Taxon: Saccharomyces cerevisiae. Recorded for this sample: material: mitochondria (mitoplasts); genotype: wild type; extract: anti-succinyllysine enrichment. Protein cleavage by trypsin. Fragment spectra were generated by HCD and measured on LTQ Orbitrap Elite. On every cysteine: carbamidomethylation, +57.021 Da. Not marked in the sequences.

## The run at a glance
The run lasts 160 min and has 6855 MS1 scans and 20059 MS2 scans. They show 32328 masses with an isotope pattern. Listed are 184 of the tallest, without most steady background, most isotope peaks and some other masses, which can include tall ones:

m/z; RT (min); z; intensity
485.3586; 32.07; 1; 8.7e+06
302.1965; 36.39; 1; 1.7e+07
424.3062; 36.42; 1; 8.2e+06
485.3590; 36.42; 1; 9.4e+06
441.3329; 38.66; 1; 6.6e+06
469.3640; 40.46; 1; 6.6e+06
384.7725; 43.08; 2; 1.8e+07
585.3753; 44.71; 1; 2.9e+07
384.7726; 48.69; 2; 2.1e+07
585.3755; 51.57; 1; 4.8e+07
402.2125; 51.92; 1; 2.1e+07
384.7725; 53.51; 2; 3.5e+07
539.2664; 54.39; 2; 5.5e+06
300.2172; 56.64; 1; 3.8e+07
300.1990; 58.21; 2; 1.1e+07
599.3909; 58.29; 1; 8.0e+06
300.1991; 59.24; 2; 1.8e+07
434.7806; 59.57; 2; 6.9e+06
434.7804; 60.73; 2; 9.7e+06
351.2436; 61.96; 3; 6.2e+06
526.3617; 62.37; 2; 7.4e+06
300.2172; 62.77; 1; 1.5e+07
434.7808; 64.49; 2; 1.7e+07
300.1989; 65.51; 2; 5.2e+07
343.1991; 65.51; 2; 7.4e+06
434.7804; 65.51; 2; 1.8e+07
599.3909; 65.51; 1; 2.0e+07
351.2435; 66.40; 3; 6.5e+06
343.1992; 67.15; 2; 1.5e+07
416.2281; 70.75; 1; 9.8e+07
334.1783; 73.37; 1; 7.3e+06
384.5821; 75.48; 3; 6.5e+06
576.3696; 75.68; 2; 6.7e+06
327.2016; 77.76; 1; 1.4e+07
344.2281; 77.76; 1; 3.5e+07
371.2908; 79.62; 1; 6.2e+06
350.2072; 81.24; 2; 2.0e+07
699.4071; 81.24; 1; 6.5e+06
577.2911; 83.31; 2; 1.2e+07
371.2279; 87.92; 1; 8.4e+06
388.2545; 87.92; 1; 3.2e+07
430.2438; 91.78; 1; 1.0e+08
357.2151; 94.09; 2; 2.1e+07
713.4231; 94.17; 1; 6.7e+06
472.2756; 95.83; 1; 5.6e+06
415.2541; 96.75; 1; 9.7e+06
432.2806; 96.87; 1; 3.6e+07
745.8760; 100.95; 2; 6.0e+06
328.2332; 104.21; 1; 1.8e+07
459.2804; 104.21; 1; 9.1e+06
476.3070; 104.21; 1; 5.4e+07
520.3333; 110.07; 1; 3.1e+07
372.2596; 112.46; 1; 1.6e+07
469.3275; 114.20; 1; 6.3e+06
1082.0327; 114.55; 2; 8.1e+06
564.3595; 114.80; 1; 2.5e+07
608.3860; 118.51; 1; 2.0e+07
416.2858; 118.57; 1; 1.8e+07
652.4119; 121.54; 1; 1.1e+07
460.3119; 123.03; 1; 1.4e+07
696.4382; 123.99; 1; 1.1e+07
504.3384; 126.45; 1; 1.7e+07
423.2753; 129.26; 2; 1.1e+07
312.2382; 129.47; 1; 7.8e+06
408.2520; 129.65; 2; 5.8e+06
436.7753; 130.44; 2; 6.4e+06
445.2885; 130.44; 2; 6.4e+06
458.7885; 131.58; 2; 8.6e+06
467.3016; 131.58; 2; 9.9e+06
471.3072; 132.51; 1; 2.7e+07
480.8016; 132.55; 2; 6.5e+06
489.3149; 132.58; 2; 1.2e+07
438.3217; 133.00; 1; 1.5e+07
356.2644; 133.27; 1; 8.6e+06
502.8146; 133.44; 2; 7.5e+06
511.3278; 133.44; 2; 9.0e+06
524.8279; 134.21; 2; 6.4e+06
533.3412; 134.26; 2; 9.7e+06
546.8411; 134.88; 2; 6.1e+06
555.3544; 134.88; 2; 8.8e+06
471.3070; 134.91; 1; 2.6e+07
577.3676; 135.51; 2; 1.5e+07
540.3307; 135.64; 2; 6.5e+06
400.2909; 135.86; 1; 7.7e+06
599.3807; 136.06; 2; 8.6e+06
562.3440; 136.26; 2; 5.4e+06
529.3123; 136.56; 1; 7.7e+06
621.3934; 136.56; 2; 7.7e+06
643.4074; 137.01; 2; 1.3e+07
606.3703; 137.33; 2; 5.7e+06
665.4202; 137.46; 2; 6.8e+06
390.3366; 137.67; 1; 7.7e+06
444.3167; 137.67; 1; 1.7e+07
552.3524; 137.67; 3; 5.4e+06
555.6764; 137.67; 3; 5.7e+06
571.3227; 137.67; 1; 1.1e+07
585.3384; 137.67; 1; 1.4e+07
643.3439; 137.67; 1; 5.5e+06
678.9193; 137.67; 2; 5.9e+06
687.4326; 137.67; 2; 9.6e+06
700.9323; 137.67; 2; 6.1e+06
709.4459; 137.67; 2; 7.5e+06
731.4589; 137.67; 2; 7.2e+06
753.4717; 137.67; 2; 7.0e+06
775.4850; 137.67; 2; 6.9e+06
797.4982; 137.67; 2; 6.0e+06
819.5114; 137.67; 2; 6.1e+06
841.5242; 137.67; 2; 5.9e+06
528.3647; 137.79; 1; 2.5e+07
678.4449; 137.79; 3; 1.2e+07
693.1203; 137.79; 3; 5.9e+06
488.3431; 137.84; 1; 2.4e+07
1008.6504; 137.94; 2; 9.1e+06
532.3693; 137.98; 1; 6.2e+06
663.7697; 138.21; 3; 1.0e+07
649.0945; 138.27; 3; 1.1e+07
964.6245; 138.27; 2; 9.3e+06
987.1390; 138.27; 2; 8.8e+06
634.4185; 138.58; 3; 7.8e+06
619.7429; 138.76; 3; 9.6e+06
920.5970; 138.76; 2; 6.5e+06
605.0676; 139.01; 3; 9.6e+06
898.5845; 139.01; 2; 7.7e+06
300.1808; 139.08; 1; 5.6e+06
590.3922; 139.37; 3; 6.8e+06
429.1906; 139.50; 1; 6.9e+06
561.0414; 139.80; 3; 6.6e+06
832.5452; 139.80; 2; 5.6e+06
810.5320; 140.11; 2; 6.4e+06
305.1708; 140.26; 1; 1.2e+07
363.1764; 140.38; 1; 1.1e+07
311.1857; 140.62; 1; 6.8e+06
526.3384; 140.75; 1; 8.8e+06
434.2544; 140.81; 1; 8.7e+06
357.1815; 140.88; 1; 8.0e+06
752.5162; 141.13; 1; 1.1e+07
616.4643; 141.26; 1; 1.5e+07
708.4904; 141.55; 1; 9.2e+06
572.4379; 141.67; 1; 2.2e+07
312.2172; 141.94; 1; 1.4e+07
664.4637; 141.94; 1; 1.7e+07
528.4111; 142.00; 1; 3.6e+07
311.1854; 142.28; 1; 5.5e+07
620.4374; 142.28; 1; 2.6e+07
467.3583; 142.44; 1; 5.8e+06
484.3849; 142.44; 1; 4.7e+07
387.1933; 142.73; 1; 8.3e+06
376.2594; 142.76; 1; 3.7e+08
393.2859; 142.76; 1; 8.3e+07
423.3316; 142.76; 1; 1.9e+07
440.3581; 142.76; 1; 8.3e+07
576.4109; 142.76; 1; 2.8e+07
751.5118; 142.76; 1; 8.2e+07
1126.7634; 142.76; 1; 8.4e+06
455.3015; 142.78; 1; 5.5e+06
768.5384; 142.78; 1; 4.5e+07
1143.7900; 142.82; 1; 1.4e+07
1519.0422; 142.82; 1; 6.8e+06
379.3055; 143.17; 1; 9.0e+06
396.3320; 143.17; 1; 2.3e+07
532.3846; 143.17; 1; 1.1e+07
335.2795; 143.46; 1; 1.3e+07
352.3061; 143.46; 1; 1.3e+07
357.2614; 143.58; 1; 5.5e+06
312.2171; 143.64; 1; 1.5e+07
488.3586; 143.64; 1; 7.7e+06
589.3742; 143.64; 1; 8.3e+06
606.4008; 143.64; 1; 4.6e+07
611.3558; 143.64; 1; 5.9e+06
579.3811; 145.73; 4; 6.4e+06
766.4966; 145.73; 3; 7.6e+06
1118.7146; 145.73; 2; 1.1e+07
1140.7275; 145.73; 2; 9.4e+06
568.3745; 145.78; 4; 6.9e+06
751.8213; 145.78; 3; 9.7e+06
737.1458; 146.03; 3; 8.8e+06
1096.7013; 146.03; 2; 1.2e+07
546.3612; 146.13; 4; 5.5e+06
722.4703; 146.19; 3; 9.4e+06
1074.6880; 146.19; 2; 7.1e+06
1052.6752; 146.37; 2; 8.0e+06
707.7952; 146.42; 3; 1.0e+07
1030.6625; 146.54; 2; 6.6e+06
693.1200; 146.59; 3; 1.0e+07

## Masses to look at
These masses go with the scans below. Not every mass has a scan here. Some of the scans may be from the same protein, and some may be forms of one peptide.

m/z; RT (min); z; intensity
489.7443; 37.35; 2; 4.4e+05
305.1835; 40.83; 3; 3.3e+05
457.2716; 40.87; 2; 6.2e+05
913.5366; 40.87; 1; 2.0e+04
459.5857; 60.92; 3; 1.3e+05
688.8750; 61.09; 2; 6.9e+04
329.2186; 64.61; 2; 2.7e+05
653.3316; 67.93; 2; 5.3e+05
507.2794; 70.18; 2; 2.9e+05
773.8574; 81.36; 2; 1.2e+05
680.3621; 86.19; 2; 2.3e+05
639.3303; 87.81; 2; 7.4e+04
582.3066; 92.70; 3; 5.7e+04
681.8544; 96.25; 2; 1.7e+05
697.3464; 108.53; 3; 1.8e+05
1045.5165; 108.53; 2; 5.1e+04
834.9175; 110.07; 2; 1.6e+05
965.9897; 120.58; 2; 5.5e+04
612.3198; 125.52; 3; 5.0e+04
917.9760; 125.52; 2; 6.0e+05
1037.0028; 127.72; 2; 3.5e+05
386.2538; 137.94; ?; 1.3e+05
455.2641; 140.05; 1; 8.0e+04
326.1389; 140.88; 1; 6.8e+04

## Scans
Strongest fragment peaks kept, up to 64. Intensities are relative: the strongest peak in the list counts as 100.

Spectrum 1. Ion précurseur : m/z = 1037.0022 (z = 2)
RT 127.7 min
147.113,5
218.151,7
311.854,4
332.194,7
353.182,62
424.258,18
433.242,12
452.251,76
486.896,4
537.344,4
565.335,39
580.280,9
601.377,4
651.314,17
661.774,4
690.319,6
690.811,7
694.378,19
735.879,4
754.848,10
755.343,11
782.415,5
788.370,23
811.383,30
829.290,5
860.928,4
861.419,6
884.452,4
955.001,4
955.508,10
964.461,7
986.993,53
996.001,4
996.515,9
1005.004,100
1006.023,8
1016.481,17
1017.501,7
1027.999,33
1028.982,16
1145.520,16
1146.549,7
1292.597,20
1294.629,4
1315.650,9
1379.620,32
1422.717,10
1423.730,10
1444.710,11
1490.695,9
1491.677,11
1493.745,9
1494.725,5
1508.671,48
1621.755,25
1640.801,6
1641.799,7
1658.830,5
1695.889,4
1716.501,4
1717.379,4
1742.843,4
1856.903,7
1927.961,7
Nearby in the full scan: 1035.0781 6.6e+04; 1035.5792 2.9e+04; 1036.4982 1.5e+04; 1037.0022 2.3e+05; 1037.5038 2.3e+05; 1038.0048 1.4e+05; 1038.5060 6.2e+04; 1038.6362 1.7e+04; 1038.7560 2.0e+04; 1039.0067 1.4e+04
Sequence: (pyro)-QLQVIESFEK(succ)HAM(ox)TNAK [very high, 99%]
Protein: ATP synthase subunit d, mitochondrial (ATP7, P30902)
Fragment assignments:
m/z 1005.004: precursor-CH4SO^2
m/z 452.251: b4
m/z 353.182: b3
m/z 1508.671: y12
m/z 565.335: b5
m/z 1027.999: precursor-H2O^2
m/z 1379.620: y11
m/z 811.383: y13^2
m/z 1621.755: y13
m/z 788.370: y7
m/z 1292.597: y10
m/z 694.378: b6
m/z 424.258: a4
m/z 651.314: y6
m/z 1016.481: y8
m/z 1145.520: y9
m/z 433.242: y4
m/z 755.343: y12^2 isotope
m/z 754.848: y12^2
m/z 1493.745: b12
m/z 580.280: y5
m/z 218.151: y2
m/z 332.194: y3
m/z 690.319: y11^2
m/z 147.113: y1
m/z 537.344: a5

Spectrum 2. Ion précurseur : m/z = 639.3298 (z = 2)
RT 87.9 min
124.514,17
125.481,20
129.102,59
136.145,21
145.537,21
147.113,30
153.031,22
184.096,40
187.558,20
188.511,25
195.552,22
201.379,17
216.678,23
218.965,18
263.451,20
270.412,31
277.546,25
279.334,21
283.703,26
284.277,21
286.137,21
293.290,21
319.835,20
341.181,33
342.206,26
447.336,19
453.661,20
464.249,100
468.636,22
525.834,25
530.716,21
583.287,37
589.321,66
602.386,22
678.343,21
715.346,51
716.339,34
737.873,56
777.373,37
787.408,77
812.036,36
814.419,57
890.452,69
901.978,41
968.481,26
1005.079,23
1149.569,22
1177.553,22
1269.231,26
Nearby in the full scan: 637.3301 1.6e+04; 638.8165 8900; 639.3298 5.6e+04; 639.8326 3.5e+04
Sequence: K(succ)GKWDVPGYK [low, 50%] / KGK(succ)WDVPGYK [low, 45%]
Protein: ATP synthase subunit d, mitochondrial (ATP7, P30902)
Fragment assignments, assuming the first:
m/z 464.249: y4
m/z 129.102: y1-H2O
m/z 715.346: b5
m/z 583.287: b4-NH3
m/z 147.113: y1
m/z 968.481: b8
m/z 678.343: y6
m/z 286.137: b2

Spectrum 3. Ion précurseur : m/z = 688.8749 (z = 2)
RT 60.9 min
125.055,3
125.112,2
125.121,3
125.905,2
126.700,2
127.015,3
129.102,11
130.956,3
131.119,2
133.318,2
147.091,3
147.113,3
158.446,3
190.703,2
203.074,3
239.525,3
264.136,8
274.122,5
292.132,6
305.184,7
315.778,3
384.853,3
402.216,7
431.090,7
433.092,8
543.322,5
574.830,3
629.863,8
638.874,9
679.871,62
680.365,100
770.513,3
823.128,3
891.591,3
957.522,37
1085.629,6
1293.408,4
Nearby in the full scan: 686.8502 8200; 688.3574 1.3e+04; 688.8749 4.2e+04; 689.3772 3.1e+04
Sequence: QYKPVK(succ)IDASK [high, 90%]
Protein: ATP synthase subunit d, mitochondrial (ATP7, P30902)
Fragment assignments:
m/z 680.365: precursor-NH3^2
m/z 679.871: precursor-H2O^2
m/z 957.522: y8
m/z 129.102: y1-H2O
m/z 264.136: a2
m/z 402.216: b3-H2O
m/z 305.184: y3
m/z 1085.629: y9
m/z 292.132: b2
m/z 543.322: y9^2
m/z 274.122: b2-H2O
m/z 147.113: y1

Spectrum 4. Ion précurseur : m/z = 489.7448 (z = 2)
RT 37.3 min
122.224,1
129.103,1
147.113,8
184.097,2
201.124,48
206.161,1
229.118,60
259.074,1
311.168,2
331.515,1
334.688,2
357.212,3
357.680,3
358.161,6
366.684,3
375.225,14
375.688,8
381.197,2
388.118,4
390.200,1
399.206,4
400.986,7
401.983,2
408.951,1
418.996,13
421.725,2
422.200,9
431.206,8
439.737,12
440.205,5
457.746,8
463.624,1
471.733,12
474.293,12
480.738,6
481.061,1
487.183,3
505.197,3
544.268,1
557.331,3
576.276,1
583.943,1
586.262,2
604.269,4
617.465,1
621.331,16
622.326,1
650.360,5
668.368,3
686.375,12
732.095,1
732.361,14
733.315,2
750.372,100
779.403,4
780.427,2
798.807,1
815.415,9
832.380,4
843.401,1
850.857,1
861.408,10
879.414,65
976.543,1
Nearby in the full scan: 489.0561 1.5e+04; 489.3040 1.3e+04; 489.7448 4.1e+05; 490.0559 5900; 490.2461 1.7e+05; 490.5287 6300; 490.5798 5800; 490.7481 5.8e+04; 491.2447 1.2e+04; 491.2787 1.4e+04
Sequence: VEEM(ox)VK(succ)K [very high, 99%]
Protein: ATP synthase subunit d, mitochondrial (ATP7, P30902)
Fragment assignments:
m/z 750.372: y5
m/z 879.414: y6
m/z 229.118: b2
m/z 201.124: a2
m/z 621.331: y4
m/z 732.361: y5-H2O
m/z 375.225: y2
m/z 686.375: y5-CH4SO
m/z 474.293: y3
m/z 861.408: y6-H2O
m/z 815.415: y6-CH4SO
m/z 457.746: precursor-CH4SO^2
m/z 147.113: y1
m/z 431.206: y6-H2O^2
m/z 375.688: y5^2
m/z 480.738: precursor-H2O^2
m/z 358.161: b3
m/z 604.269: b5
m/z 832.380: b6
m/z 505.197: b4
m/z 357.212: y2-H2O
m/z 487.183: b4-H2O
m/z 366.684: y5-H2O^2
m/z 557.331: y4-CH4SO
m/z 311.168: y4^2
m/z 129.103: y1-H2O

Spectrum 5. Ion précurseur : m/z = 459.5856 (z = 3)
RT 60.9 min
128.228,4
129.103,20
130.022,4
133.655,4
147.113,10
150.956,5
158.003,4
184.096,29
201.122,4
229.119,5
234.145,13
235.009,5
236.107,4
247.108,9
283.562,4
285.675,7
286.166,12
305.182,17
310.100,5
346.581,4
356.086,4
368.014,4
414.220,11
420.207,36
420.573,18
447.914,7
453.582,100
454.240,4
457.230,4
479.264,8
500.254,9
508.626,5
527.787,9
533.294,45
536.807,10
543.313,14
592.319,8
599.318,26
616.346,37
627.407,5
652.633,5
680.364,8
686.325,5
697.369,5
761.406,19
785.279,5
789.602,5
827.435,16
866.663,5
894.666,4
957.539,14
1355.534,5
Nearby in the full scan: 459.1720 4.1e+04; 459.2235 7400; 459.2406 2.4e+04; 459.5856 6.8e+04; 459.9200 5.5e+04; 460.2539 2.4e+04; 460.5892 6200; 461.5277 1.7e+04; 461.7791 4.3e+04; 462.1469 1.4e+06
Same neutral mass as scan 3, in a different charge state and at about the same time. Recurring here: that scan's y1, y3 and y9^2.
Sequence: QYKPVK(succ)IDASK [very high, 99%]
Protein: ATP synthase subunit d, mitochondrial (ATP7, P30902)
Fragment assignments:
m/z 453.582: precursor-H2O^3
m/z 533.294: y5
m/z 616.346: b5
m/z 420.207: y4
m/z 599.318: b5-NH3
m/z 129.103: y1-H2O
m/z 761.406: y6
m/z 305.182: y3
m/z 827.435: b6-NH3
m/z 957.539: b7
m/z 543.313: y9^2
m/z 234.145: y2
m/z 414.220: b6-NH3^2
m/z 147.113: y1
m/z 500.254: b4-NH3
m/z 527.787: b8-H2O^2
m/z 229.119: internal ID
m/z 457.230: internal K(succ)ID
m/z 201.122: internal ID-CO

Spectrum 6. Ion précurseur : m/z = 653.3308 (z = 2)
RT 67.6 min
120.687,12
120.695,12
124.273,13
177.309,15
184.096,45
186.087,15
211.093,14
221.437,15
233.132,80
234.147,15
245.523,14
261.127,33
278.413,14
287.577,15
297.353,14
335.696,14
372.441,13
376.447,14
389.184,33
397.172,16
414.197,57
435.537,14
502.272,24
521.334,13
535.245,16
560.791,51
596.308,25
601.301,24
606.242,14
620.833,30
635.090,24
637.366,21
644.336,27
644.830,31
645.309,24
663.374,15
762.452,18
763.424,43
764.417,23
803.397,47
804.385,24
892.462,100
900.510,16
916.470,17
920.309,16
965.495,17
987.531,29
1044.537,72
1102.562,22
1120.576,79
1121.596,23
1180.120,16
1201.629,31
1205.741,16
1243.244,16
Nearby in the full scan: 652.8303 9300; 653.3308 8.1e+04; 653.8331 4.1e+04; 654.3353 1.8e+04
Sequence: NAK(succ)ETESLVSK [high, 90%]
Protein: ATP synthase subunit d, mitochondrial (ATP7, P30902)
Fragment assignments:
m/z 892.462: y8
m/z 1120.576: y9
m/z 414.197: b3
m/z 560.791: y9^2
m/z 763.424: y7
m/z 596.308: y10^2
m/z 1102.562: y9-H2O
m/z 397.172: b3-NH3
m/z 186.087: b2
m/z 234.147: y2

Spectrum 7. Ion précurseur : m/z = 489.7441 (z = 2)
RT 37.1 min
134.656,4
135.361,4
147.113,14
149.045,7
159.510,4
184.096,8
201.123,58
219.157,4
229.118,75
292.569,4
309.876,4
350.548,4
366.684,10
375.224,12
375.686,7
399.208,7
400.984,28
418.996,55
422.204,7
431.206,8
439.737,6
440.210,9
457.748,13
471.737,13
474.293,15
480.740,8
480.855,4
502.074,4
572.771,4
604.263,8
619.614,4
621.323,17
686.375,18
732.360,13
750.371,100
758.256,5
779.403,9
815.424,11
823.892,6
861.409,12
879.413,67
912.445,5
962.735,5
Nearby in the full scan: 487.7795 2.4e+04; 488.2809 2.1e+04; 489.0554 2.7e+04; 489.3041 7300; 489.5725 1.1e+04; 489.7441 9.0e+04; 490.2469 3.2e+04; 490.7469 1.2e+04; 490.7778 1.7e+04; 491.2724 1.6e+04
The same precursor as scan 4 and at about the same time. Shared peaks include that scan's b5, y1, y2, y3, y4, y5, y5^2 and y6.
Sequence: VEEM(ox)VK(succ)K [very high, 99%]
Protein: ATP synthase subunit d, mitochondrial (ATP7, P30902)
Fragment assignments:
m/z 750.371: y5
m/z 229.118: b2
m/z 879.413: y6
m/z 201.123: a2
m/z 686.375: y5-CH4SO
m/z 621.323: y4
m/z 474.293: y3
m/z 147.113: y1
m/z 732.360: y5-H2O
m/z 457.748: precursor-CH4SO^2
m/z 375.224: y2
m/z 861.409: y6-H2O
m/z 366.684: y5-H2O^2
m/z 440.210: y6^2
m/z 431.206: y6-H2O^2
m/z 480.740: precursor-H2O^2
m/z 604.263: b5
m/z 375.686: y5^2

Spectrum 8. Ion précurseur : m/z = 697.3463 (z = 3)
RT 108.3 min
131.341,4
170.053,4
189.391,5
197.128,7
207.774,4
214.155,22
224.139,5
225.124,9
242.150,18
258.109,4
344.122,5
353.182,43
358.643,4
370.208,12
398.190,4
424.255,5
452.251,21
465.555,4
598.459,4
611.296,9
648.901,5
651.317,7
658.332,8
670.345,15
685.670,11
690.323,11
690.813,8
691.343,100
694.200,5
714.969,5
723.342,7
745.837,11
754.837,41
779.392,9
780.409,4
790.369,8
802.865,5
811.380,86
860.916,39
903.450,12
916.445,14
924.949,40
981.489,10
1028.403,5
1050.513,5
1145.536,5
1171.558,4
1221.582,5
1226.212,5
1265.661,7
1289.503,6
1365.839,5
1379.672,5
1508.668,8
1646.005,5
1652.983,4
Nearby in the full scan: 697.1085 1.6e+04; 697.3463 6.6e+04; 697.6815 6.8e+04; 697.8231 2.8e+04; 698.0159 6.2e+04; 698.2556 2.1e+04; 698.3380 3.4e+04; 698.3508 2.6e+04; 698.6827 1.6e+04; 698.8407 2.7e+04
Compared with scan 1, this peptide measures about 17.03 Da heavier. Shared peaks include that scan's y9, y11^2, y12, y12^2 and y13^2. Moved by the same mass: that scan's b3 to 370.208.
Sequence: QLQVIESFEKHAM(ox)TNAK(succ) [high, 95%] / QLQVIESFEK(succ)HAM(ox)TNAK [very low, 5%]
Protein: ATP synthase subunit d, mitochondrial (ATP7, P30902)
Fragment assignments, assuming the first:
m/z 691.343: precursor-H2O^3
m/z 811.380: y13^2
m/z 353.182: b3-NH3
m/z 754.837: y12^2
m/z 924.949: y15^2
m/z 860.916: y14^2
m/z 214.155: a2
m/z 452.251: b4-NH3
m/z 242.150: b2
m/z 670.345: b11^2
m/z 916.445: y15-NH3^2
m/z 370.208: b3
m/z 690.323: y11^2
m/z 745.837: y12-H2O^2
m/z 981.489: y16^2
m/z 225.124: b2-NH3
m/z 779.392: b13^2
m/z 1508.668: y12
m/z 1145.536: y9
m/z 802.865: y13-NH3^2
m/z 224.139: b2-H2O

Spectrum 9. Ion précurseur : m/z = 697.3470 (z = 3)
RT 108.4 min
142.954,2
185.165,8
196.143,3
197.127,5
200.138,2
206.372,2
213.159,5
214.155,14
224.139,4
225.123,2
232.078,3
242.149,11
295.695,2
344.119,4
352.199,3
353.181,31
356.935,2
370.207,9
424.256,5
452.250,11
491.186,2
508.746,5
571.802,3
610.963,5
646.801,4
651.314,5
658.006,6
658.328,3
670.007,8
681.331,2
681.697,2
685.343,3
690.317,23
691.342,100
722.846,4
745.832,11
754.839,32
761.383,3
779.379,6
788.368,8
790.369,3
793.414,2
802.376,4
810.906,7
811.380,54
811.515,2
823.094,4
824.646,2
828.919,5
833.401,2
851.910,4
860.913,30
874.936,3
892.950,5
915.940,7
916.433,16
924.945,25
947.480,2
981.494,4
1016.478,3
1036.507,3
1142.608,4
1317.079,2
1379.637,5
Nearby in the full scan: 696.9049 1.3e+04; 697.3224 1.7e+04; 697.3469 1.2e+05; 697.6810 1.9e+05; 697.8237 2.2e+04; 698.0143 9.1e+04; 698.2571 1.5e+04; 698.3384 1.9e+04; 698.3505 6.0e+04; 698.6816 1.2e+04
The same precursor as scan 8 and at about the same time. A modification may sit on another residue here, which would move the fragments between the two sites. The peaks in common include that scan's b2, b3, y11^2, y12^2, y13^2, y14^2, y15^2 and y16^2.
Sequence: QLQVIESFEK(succ)HAM(ox)TNAK [high, 95%]
Protein: ATP synthase subunit d, mitochondrial (ATP7, P30902)
Fragment assignments:
m/z 691.342: precursor-H2O^3
m/z 811.380: y13^2
m/z 754.839: y12^2
m/z 353.181: b3-NH3
m/z 860.913: y14^2
m/z 924.945: y15^2
m/z 690.317: y11^2
m/z 916.433: y15-NH3^2
m/z 214.155: a2
m/z 745.832: y12-H2O^2
m/z 452.250: b4-NH3
m/z 242.149: b2
m/z 370.207: b3
m/z 788.368: y7
m/z 185.165: internal VI-CO
m/z 915.940: y15-H2O^2
m/z 779.379: y13-CH4SO^2
m/z 892.950: y15-CH4SO^2
m/z 651.314: y6
m/z 828.919: y14-CH4SO^2
m/z 213.159: internal VI
m/z 508.746: y8^2
m/z 1379.637: y11
m/z 851.910: y14-H2O^2
m/z 802.376: y13-H2O^2
m/z 224.139: b2-H2O
m/z 981.494: y16^2
m/z 646.801: y10^2
m/z 1016.478: y8
m/z 352.199: b3-H2O
m/z 200.138: y2-H2O
m/z 225.123: b2-NH3

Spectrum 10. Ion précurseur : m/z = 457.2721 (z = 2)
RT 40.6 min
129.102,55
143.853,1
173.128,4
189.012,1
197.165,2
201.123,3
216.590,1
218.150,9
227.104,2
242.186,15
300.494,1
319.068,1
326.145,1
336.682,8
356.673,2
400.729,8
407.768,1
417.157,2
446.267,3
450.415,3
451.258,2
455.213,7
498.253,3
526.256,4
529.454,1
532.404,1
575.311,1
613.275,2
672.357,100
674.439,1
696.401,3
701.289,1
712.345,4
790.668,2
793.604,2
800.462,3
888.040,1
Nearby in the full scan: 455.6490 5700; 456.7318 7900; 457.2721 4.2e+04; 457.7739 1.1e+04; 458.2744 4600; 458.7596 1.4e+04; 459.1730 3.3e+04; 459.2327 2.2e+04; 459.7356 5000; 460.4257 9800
Sequence: IKPEIDAK [very high, 99%]
Protein: ATP synthase subunit d, mitochondrial (ATP7, P30902)
Fragment assignments:
m/z 672.357: y6
m/z 129.102: y1-H2O
m/z 242.186: b2
m/z 218.150: y2
m/z 400.729: y7^2
m/z 336.682: y6^2
m/z 455.213: internal PEID
m/z 696.401: b6
m/z 446.267: y4
m/z 800.462: y7
m/z 201.123: y2-NH3
m/z 227.104: internal PE
m/z 451.258: b4-NH3
m/z 575.311: y5

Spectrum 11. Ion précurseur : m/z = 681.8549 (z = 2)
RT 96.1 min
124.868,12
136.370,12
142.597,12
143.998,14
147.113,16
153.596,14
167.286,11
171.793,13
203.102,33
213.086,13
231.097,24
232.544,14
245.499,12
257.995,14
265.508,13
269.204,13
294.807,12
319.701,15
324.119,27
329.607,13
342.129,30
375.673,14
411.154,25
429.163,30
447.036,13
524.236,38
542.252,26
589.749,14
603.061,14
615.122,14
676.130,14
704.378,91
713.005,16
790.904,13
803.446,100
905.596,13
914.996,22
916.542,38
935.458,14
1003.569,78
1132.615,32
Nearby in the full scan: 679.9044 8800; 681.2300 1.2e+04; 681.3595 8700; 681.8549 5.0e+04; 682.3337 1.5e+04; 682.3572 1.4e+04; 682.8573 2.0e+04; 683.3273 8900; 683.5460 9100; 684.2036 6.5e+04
Sequence: ETESLVSK(succ)ELK [moderate, 65%] / ETESLVSKELK(succ) [very low, 30%]
Protein: ATP synthase subunit d, mitochondrial (ATP7, P30902)
Fragment assignments, assuming the first:
m/z 803.446: y6
m/z 704.378: y5
m/z 1003.569: y8
m/z 916.542: y7
m/z 203.102: a2
m/z 1132.615: y9
m/z 342.129: b3-H2O
m/z 429.163: b4-H2O
m/z 542.252: b5-H2O
m/z 231.097: b2
m/z 147.113: y1
m/z 213.086: b2-H2O

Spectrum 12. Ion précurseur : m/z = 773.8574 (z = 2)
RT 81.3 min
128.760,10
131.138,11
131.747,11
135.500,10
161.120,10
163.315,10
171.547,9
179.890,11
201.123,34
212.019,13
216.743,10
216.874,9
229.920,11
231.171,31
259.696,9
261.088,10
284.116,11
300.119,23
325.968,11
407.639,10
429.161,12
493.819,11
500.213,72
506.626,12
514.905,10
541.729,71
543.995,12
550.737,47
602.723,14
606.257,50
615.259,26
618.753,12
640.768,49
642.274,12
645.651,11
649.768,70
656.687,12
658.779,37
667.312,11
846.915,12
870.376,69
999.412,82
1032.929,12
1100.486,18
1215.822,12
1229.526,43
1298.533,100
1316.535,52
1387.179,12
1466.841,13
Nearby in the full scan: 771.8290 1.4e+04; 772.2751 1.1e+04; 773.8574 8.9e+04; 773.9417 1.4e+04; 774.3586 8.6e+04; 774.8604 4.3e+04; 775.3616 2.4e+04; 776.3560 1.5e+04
Sequence: HAM(ox)TNAK(succ)ETESLV [high, 90%]
Protein: ATP synthase subunit d, mitochondrial (ATP7, P30902)
Fragment assignments:
m/z 1298.533: b11-H2O
m/z 999.412: b8
m/z 500.213: b8^2
m/z 541.729: b9-H2O^2
m/z 649.768: b11-H2O^2
m/z 870.376: b7
m/z 1316.535: b11
m/z 606.257: b10-H2O^2
m/z 550.737: b9^2
m/z 1229.526: b10
m/z 658.779: b11^2
m/z 201.123: internal SL
m/z 231.171: y2
m/z 615.259: b10^2
m/z 1100.486: b9
m/z 642.274: b6

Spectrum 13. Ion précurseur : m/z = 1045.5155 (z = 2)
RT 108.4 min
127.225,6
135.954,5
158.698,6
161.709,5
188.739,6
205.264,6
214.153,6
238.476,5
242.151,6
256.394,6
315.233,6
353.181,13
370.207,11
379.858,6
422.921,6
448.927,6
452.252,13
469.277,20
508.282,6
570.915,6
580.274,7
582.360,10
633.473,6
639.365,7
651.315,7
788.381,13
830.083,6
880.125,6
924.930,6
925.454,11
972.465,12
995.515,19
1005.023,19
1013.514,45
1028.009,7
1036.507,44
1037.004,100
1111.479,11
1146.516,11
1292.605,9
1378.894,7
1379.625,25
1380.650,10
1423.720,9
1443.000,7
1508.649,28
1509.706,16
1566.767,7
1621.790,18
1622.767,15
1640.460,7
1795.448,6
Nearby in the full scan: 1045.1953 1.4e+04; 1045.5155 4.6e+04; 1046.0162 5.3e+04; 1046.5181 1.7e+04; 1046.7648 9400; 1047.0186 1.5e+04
The same neutral mass as scan 8, in a different charge state and at about the same time. A modification may sit on another residue here, which would move the fragments between the two sites. The peaks in common include scan 8's b2, b3, y12 and y15^2.
Sequence: QLQVIESFEK(succ)HAM(ox)TNAK [very high, 99%]
Protein: ATP synthase subunit d, mitochondrial (ATP7, P30902)
Fragment assignments:
m/z 1037.004: precursor-NH3^2
m/z 1013.514: precursor-CH4SO^2
m/z 1036.507: precursor-H2O^2
m/z 1508.649: y12
m/z 1379.625: y11
m/z 469.277: b4
m/z 353.181: b3-NH3
m/z 788.381: y7
m/z 452.252: b4-NH3
m/z 972.465: b16^2
m/z 370.207: b3
m/z 582.360: b5
m/z 1292.605: y10
m/z 651.315: y6
m/z 580.274: y5
m/z 242.151: b2
m/z 214.153: a2
m/z 924.930: y15^2

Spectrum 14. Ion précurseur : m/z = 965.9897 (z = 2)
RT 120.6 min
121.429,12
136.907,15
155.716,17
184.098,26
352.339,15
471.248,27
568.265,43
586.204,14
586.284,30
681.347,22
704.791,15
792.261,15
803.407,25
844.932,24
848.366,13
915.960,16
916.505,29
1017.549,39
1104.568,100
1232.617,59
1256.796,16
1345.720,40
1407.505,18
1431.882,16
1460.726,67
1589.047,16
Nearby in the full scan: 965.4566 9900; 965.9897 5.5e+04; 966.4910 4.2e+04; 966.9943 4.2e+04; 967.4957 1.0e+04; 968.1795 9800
Sequence: ELK(succ)DLQSTLDNIQSAR [low, 40%]
Protein: ATP synthase subunit d, mitochondrial (ATP7, P30902), if the peptide is right
Fragment assignments:
m/z 1104.568: y10
m/z 1460.726: y13
m/z 1232.617: y11
m/z 568.265: b4-H2O
m/z 1345.720: y12
m/z 1017.549: y9
m/z 586.284: b4
m/z 916.505: y8
m/z 471.248: b3
m/z 803.407: y7
m/z 844.932: y14^2
m/z 681.347: b5-H2O

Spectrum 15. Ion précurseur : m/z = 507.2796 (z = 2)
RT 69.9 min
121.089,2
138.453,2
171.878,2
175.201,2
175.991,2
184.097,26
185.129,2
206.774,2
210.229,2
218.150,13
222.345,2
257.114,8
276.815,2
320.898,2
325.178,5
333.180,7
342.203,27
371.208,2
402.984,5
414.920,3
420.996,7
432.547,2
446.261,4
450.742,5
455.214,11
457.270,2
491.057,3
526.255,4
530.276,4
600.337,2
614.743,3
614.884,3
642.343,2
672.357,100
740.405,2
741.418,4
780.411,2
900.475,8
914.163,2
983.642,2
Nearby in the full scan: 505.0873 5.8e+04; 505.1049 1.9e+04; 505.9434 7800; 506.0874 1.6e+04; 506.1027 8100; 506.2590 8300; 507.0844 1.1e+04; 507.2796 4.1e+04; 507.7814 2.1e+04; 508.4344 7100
Compared with scan 10, the neutral mass is about 100.01 Da heavier. The peaks in common include scan 10's y2, y4 and y6. Shifted by that mass, divided by the ion's charge: that scan's b2 to 342.203, y7 to 900.475, y7^2 to 450.742.
Sequence: IK(succ)PEIDAK [very high, 99%]
Protein: ATP synthase subunit d, mitochondrial (ATP7, P30902)
Fragment assignments:
m/z 672.357: y6
m/z 342.203: b2
m/z 218.150: y2
m/z 455.214: internal K(succ)PE
m/z 900.475: y7
m/z 333.180: y3
m/z 450.742: y7^2
m/z 325.178: b2-NH3
m/z 446.261: y4
m/z 526.255: internal PEIDA

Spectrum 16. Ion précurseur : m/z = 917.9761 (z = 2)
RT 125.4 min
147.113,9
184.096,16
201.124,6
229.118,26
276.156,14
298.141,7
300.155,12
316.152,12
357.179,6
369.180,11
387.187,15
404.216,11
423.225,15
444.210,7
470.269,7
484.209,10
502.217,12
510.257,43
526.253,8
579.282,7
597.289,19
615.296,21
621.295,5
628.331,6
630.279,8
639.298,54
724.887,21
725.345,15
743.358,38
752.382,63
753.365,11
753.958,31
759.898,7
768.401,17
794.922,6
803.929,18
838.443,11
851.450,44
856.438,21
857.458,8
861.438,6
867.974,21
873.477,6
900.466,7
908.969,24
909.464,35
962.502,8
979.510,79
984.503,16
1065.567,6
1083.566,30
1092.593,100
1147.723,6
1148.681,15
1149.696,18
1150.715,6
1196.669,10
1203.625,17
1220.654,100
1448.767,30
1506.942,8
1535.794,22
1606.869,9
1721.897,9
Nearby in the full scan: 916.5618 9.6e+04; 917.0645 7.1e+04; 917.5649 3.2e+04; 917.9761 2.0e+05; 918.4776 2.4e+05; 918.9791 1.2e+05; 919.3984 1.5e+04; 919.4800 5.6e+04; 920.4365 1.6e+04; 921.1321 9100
Sequence: IDASK(succ)QLQVIESFEK [very high, 99%]
Protein: ATP synthase subunit d, mitochondrial (ATP7, P30902)
Fragment assignments:
m/z 1092.593: y9
m/z 1220.654: y10
m/z 979.510: y8
m/z 752.382: y6
m/z 639.298: y5
m/z 851.450: y7
m/z 510.257: y4
m/z 743.358: b6
m/z 909.464: precursor-NH3^2
m/z 1448.767: y11
m/z 1083.566: b9
m/z 229.118: b2
m/z 908.969: precursor-H2O^2
m/z 1535.794: y12
m/z 615.296: b5
m/z 724.887: y11^2
m/z 856.438: b7
m/z 597.289: b5-H2O
m/z 1203.625: y10-NH3
m/z 768.401: y12^2
m/z 984.503: b8
m/z 725.345: b6-H2O
m/z 387.187: b4
m/z 423.225: y3
m/z 276.156: y2
m/z 300.155: b3
m/z 502.217: internal DASK(succ)
m/z 316.152: internal SK(succ)
m/z 369.180: b4-H2O
m/z 147.113: y1
m/z 298.141: internal SK(succ)-H2O
m/z 444.210: internal SK(succ)Q
m/z 201.124: a2
m/z 861.438: y14^2
m/z 1065.567: b9-H2O
m/z 794.922: y13-H2O^2
m/z 357.179: internal K(succ)Q

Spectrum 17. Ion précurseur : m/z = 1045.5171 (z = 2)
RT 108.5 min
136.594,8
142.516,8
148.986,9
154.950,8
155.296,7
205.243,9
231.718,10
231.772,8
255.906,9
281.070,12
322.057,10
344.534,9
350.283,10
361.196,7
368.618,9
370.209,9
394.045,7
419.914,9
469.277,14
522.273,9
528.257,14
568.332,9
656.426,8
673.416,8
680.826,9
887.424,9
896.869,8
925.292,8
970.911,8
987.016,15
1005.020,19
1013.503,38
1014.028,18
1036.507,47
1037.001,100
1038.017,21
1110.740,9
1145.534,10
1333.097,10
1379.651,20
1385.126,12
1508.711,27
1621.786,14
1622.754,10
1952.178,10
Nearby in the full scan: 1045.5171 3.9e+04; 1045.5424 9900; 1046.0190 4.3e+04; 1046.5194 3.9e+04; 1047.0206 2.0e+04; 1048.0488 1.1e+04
The same precursor as scan 13 and at about the same time. A modification may sit on another residue here, which would move the fragments between the two sites. Shared peaks include scan 13's b3, b4 and y11.
Sequence: QLQVIESFEKHAM(ox)TNAK(succ) [moderate, 65%] / QLQVIESFEK(succ)HAM(ox)TNAK [very low, 25%]
Protein: ATP synthase subunit d, mitochondrial (ATP7, P30902)
Fragment assignments, assuming the first:
m/z 1037.001: precursor-NH3^2
m/z 1036.507: precursor-H2O^2
m/z 1379.651: y11
m/z 469.277: b4
m/z 1145.534: y9
m/z 370.209: b3

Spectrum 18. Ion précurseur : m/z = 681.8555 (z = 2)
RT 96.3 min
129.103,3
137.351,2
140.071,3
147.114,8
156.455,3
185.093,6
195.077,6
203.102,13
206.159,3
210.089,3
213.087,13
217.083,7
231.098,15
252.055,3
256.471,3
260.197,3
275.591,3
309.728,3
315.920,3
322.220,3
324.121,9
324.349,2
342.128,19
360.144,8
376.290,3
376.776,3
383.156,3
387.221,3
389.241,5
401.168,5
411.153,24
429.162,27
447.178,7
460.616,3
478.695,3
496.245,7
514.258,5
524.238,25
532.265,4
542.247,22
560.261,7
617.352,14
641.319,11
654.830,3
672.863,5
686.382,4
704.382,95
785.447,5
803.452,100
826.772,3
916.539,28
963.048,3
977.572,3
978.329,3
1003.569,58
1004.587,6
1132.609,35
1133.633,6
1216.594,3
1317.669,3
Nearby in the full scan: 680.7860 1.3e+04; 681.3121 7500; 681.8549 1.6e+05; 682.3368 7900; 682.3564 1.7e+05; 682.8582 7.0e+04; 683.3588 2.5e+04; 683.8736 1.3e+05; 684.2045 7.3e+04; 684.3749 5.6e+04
Sequence: ETESLVSK(succ)ELK [very high, 99%]
Protein: ATP synthase subunit d, mitochondrial (ATP7, P30902)
Fragment assignments:
m/z 803.452: y6
m/z 704.382: y5
m/z 1003.569: y8
m/z 1132.609: y9
m/z 916.539: y7
m/z 429.162: b4-H2O
m/z 542.247: b5-H2O
m/z 342.128: b3-H2O
m/z 231.098: b2
m/z 617.352: y4
m/z 203.102: a2
m/z 213.087: b2-H2O
m/z 641.319: b6-H2O
m/z 147.114: y1
m/z 360.144: b3
m/z 447.178: b4
m/z 217.083: internal ES
m/z 560.261: b5
m/z 389.241: y3
m/z 785.447: y6-H2O
m/z 532.265: a5
m/z 686.382: y5-H2O
m/z 1216.594: b10
m/z 260.197: y2
m/z 129.103: y1-H2O

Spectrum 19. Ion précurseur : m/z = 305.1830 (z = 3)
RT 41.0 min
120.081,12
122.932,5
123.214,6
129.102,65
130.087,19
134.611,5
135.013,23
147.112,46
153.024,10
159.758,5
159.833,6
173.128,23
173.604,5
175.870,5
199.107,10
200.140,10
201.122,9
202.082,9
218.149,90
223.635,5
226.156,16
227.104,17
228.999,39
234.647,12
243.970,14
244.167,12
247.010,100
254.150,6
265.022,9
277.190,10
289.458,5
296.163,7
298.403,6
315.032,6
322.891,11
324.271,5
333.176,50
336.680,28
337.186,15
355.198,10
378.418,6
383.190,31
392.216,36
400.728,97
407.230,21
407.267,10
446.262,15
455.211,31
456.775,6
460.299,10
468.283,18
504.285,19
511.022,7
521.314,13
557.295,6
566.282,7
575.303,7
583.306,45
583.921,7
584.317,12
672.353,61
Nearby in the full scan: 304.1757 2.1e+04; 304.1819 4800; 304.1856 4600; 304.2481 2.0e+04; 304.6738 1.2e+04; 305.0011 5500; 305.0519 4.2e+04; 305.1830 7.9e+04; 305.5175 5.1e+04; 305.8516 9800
The same neutral mass as scan 10, in a different charge state and at about the same time. The peaks in common include scan 10's y2, y4, y5, y6, y6^2 and y7^2.
Sequence: IKPEIDAK [very high, 99%]
Protein: ATP synthase subunit d, mitochondrial (ATP7, P30902)
Fragment assignments:
m/z 400.728: y7^2
m/z 218.149: y2
m/z 129.102: y1-H2O
m/z 672.353: y6
m/z 333.176: y3
m/z 147.112: y1
m/z 392.216: y7-NH3^2
m/z 455.211: internal PEID
m/z 336.680: y6^2
m/z 130.087: y1-NH3
m/z 468.283: b4
m/z 227.104: internal PE
m/z 226.156: internal KP
m/z 446.262: y4
m/z 337.186: internal KPE-H2O
m/z 234.647: b4^2
m/z 200.140: y2-H2O
m/z 199.107: internal PE-CO
m/z 355.198: internal KPE
m/z 201.122: y2-NH3
m/z 575.303: y5
m/z 557.295: y5-H2O
m/z 223.635: y4^2

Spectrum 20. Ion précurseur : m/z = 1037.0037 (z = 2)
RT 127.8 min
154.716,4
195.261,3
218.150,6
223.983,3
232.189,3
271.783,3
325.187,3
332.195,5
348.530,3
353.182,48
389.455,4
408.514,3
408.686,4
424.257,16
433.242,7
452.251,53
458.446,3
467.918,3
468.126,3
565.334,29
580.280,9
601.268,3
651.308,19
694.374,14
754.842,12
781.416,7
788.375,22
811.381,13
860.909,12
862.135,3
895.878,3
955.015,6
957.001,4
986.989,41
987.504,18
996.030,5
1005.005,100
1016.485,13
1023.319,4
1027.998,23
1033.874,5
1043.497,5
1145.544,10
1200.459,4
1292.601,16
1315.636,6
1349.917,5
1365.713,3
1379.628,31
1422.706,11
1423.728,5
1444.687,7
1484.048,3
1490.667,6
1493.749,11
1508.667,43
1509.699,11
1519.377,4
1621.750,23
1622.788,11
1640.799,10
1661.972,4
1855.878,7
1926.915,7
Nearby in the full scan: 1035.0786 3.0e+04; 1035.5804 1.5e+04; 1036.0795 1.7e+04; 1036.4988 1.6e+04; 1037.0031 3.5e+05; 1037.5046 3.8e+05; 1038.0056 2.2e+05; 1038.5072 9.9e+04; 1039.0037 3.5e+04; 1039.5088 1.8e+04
The same precursor as scan 1 and at about the same time. Shared peaks include that scan's y8, y9, y10, y11, y12, y12^2, y13 and y13^2.
Sequence: (pyro)-QLQVIESFEK(succ)HAM(ox)TNAK [very high, 99%]
Protein: ATP synthase subunit d, mitochondrial (ATP7, P30902)
Fragment assignments:
m/z 1005.005: precursor-CH4SO^2
m/z 452.251: b4
m/z 353.182: b3
m/z 1508.667: y12
m/z 1379.628: y11
m/z 565.334: b5
m/z 1027.998: precursor-H2O^2
m/z 1621.750: y13
m/z 788.375: y7
m/z 651.308: y6
m/z 1292.601: y10
m/z 424.257: a4
m/z 694.374: b6
m/z 1016.485: y8
m/z 811.381: y13^2
m/z 754.842: y12^2
m/z 860.909: y14^2
m/z 1493.749: b12
m/z 1422.706: b11
m/z 1145.544: y9
m/z 580.280: y5
m/z 1855.878: b15
m/z 1926.915: b16
m/z 433.242: y4
m/z 781.416: b7
m/z 1490.667: y12-H2O
m/z 1315.636: y11-CH4SO
m/z 218.150: y2
m/z 332.195: y3
m/z 325.187: a3

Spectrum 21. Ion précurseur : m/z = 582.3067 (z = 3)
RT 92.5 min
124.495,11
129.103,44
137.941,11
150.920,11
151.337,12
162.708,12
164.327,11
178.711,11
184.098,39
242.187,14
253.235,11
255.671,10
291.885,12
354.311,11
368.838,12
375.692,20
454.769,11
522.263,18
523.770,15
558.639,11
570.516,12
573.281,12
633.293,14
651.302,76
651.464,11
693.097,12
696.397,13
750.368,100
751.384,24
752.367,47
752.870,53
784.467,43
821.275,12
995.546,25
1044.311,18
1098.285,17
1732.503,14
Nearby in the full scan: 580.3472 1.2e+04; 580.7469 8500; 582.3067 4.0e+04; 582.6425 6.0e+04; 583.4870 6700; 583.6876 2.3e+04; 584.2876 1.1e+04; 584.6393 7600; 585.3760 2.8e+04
Compared with scan 10, the neutral mass is about 831.37 Da heavier. Shared peaks include that scan's b2 and b6. Moved by the same mass, divided by the ion's charge: that scan's y6^2 to 752.367 (y12^2 here).
Sequence: IKPEIDAK(succ)VEEM(ox)VK [high, 90%]
Protein: ATP synthase subunit d, mitochondrial (ATP7, P30902)
Fragment assignments:
m/z 750.368: y6
m/z 651.302: y5
m/z 752.870: y12^2 isotope
m/z 752.367: y12^2
m/z 129.103: y1-H2O
m/z 995.546: b8
m/z 375.692: y6^2
m/z 522.263: y4
m/z 633.293: y5-H2O
m/z 242.187: b2
m/z 696.397: b6

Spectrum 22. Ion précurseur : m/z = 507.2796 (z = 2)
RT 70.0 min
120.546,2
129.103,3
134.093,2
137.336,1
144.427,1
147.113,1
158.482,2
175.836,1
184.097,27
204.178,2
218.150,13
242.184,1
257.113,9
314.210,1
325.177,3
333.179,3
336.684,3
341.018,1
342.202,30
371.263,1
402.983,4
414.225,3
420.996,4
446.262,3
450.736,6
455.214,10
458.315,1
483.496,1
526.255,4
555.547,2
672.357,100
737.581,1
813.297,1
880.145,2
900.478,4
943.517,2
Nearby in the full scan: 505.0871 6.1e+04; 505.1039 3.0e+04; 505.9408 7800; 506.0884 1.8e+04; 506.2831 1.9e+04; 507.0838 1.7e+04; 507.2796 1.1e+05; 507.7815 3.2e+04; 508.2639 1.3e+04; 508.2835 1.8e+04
The same precursor as scan 15 and at about the same time. The peaks in common include scan 15's b2, y2, y3, y4, y6, y7 and y7^2.
Sequence: IK(succ)PEIDAK [very high, 99%]
Protein: ATP synthase subunit d, mitochondrial (ATP7, P30902)
Fragment assignments:
m/z 672.357: y6
m/z 342.202: b2
m/z 218.150: y2
m/z 455.214: internal K(succ)PE
m/z 450.736: y7^2
m/z 900.478: y7
m/z 526.255: internal PEIDA
m/z 325.177: b2-NH3
m/z 446.262: y4
m/z 333.179: y3
m/z 129.103: y1-H2O
m/z 336.684: y6^2
m/z 147.113: y1
m/z 314.210: a2

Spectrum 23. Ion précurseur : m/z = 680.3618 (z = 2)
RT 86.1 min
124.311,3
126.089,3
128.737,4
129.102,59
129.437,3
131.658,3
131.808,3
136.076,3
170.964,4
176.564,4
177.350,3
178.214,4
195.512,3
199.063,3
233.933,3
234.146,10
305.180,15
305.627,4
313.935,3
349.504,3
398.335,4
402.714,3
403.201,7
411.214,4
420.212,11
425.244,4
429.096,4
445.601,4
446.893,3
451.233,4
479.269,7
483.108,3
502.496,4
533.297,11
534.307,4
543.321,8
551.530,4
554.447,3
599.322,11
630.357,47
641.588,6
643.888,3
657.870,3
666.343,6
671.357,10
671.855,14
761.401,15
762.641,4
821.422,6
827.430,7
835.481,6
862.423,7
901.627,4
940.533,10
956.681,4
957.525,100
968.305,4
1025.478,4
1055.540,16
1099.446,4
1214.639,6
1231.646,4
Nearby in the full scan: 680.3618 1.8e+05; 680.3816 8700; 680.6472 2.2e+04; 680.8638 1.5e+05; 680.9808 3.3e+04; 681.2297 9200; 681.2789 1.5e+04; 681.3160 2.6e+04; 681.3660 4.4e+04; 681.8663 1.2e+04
Relative to scan 5, the neutral mass is about 17.03 Da lighter. Shared peaks include that scan's y2, y3, y4, y5, y6 and y9^2. Shifted by that mass: that scan's b5 to 599.322.
Sequence: (pyro)-QYKPVK(succ)IDASK [very high, 99%]
Protein: ATP synthase subunit d, mitochondrial (ATP7, P30902)
Fragment assignments:
m/z 957.525: y8
m/z 129.102: y1-H2O
m/z 1055.540: b8
m/z 761.401: y6
m/z 305.180: y3
m/z 671.855: precursor-NH3^2
m/z 533.297: y5
m/z 599.322: b5
m/z 420.212: y4
m/z 671.357: precursor-H2O^2
m/z 234.146: y2
m/z 543.321: y9^2
m/z 403.201: b3
m/z 479.269: y8^2
m/z 827.430: b6
m/z 534.307: y9-H2O^2
m/z 1231.646: y10-NH3
m/z 425.244: internal PVK(succ)
m/z 136.076: immonium Y

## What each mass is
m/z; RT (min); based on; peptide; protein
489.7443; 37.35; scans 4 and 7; VEEM(ox)VK(succ)K; ATP7
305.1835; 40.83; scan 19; IKPEIDAK; ATP7
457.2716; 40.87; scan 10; IKPEIDAK; ATP7
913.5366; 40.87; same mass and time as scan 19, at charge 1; IKPEIDAK; ATP7
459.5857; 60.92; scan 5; QYKPVK(succ)IDASK; ATP7
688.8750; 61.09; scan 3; QYKPVK(succ)IDASK; ATP7
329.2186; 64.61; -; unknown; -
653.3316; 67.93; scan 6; NAK(succ)ETESLVSK; ATP7
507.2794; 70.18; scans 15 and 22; IK(succ)PEIDAK; ATP7
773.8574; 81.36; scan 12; HAM(ox)TNAK(succ)ETESLV; ATP7
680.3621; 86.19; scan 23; (pyro)-QYKPVK(succ)IDASK; ATP7
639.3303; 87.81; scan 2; K(succ)GKWDVPGYK (site uncertain); ATP7
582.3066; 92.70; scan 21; IKPEIDAK(succ)VEEM(ox)VK; ATP7
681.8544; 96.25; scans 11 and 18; ETESLVSK(succ)ELK; ATP7
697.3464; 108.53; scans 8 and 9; QLQVIESFEK(succ)HAM(ox)TNAK; ATP7
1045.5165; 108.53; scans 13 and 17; QLQVIESFEK(succ)HAM(ox)TNAK; ATP7
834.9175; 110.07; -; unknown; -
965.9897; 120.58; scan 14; ELK(succ)DLQSTLDNIQSAR (only a guess); ATP7, if the peptide is right
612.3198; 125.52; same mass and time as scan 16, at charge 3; IDASK(succ)QLQVIESFEK; ATP7
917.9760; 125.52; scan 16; IDASK(succ)QLQVIESFEK; ATP7
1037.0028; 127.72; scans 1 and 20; (pyro)-QLQVIESFEK(succ)HAM(ox)TNAK; ATP7
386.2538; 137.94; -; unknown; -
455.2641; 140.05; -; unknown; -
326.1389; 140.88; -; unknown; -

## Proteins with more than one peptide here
- Scans 1, 2, 3, 4, 5, 6, 7, 8, 9, 10, 11, 12, 13, 15, 16, 17, 18, 19, 20, 21, 22 and 23: 10 peptides of ATP synthase subunit d, mitochondrial (ATP7, P30902). These scans cover residues 78-116 and 142-165 of its 174 residues. Scan 14 may belong here too.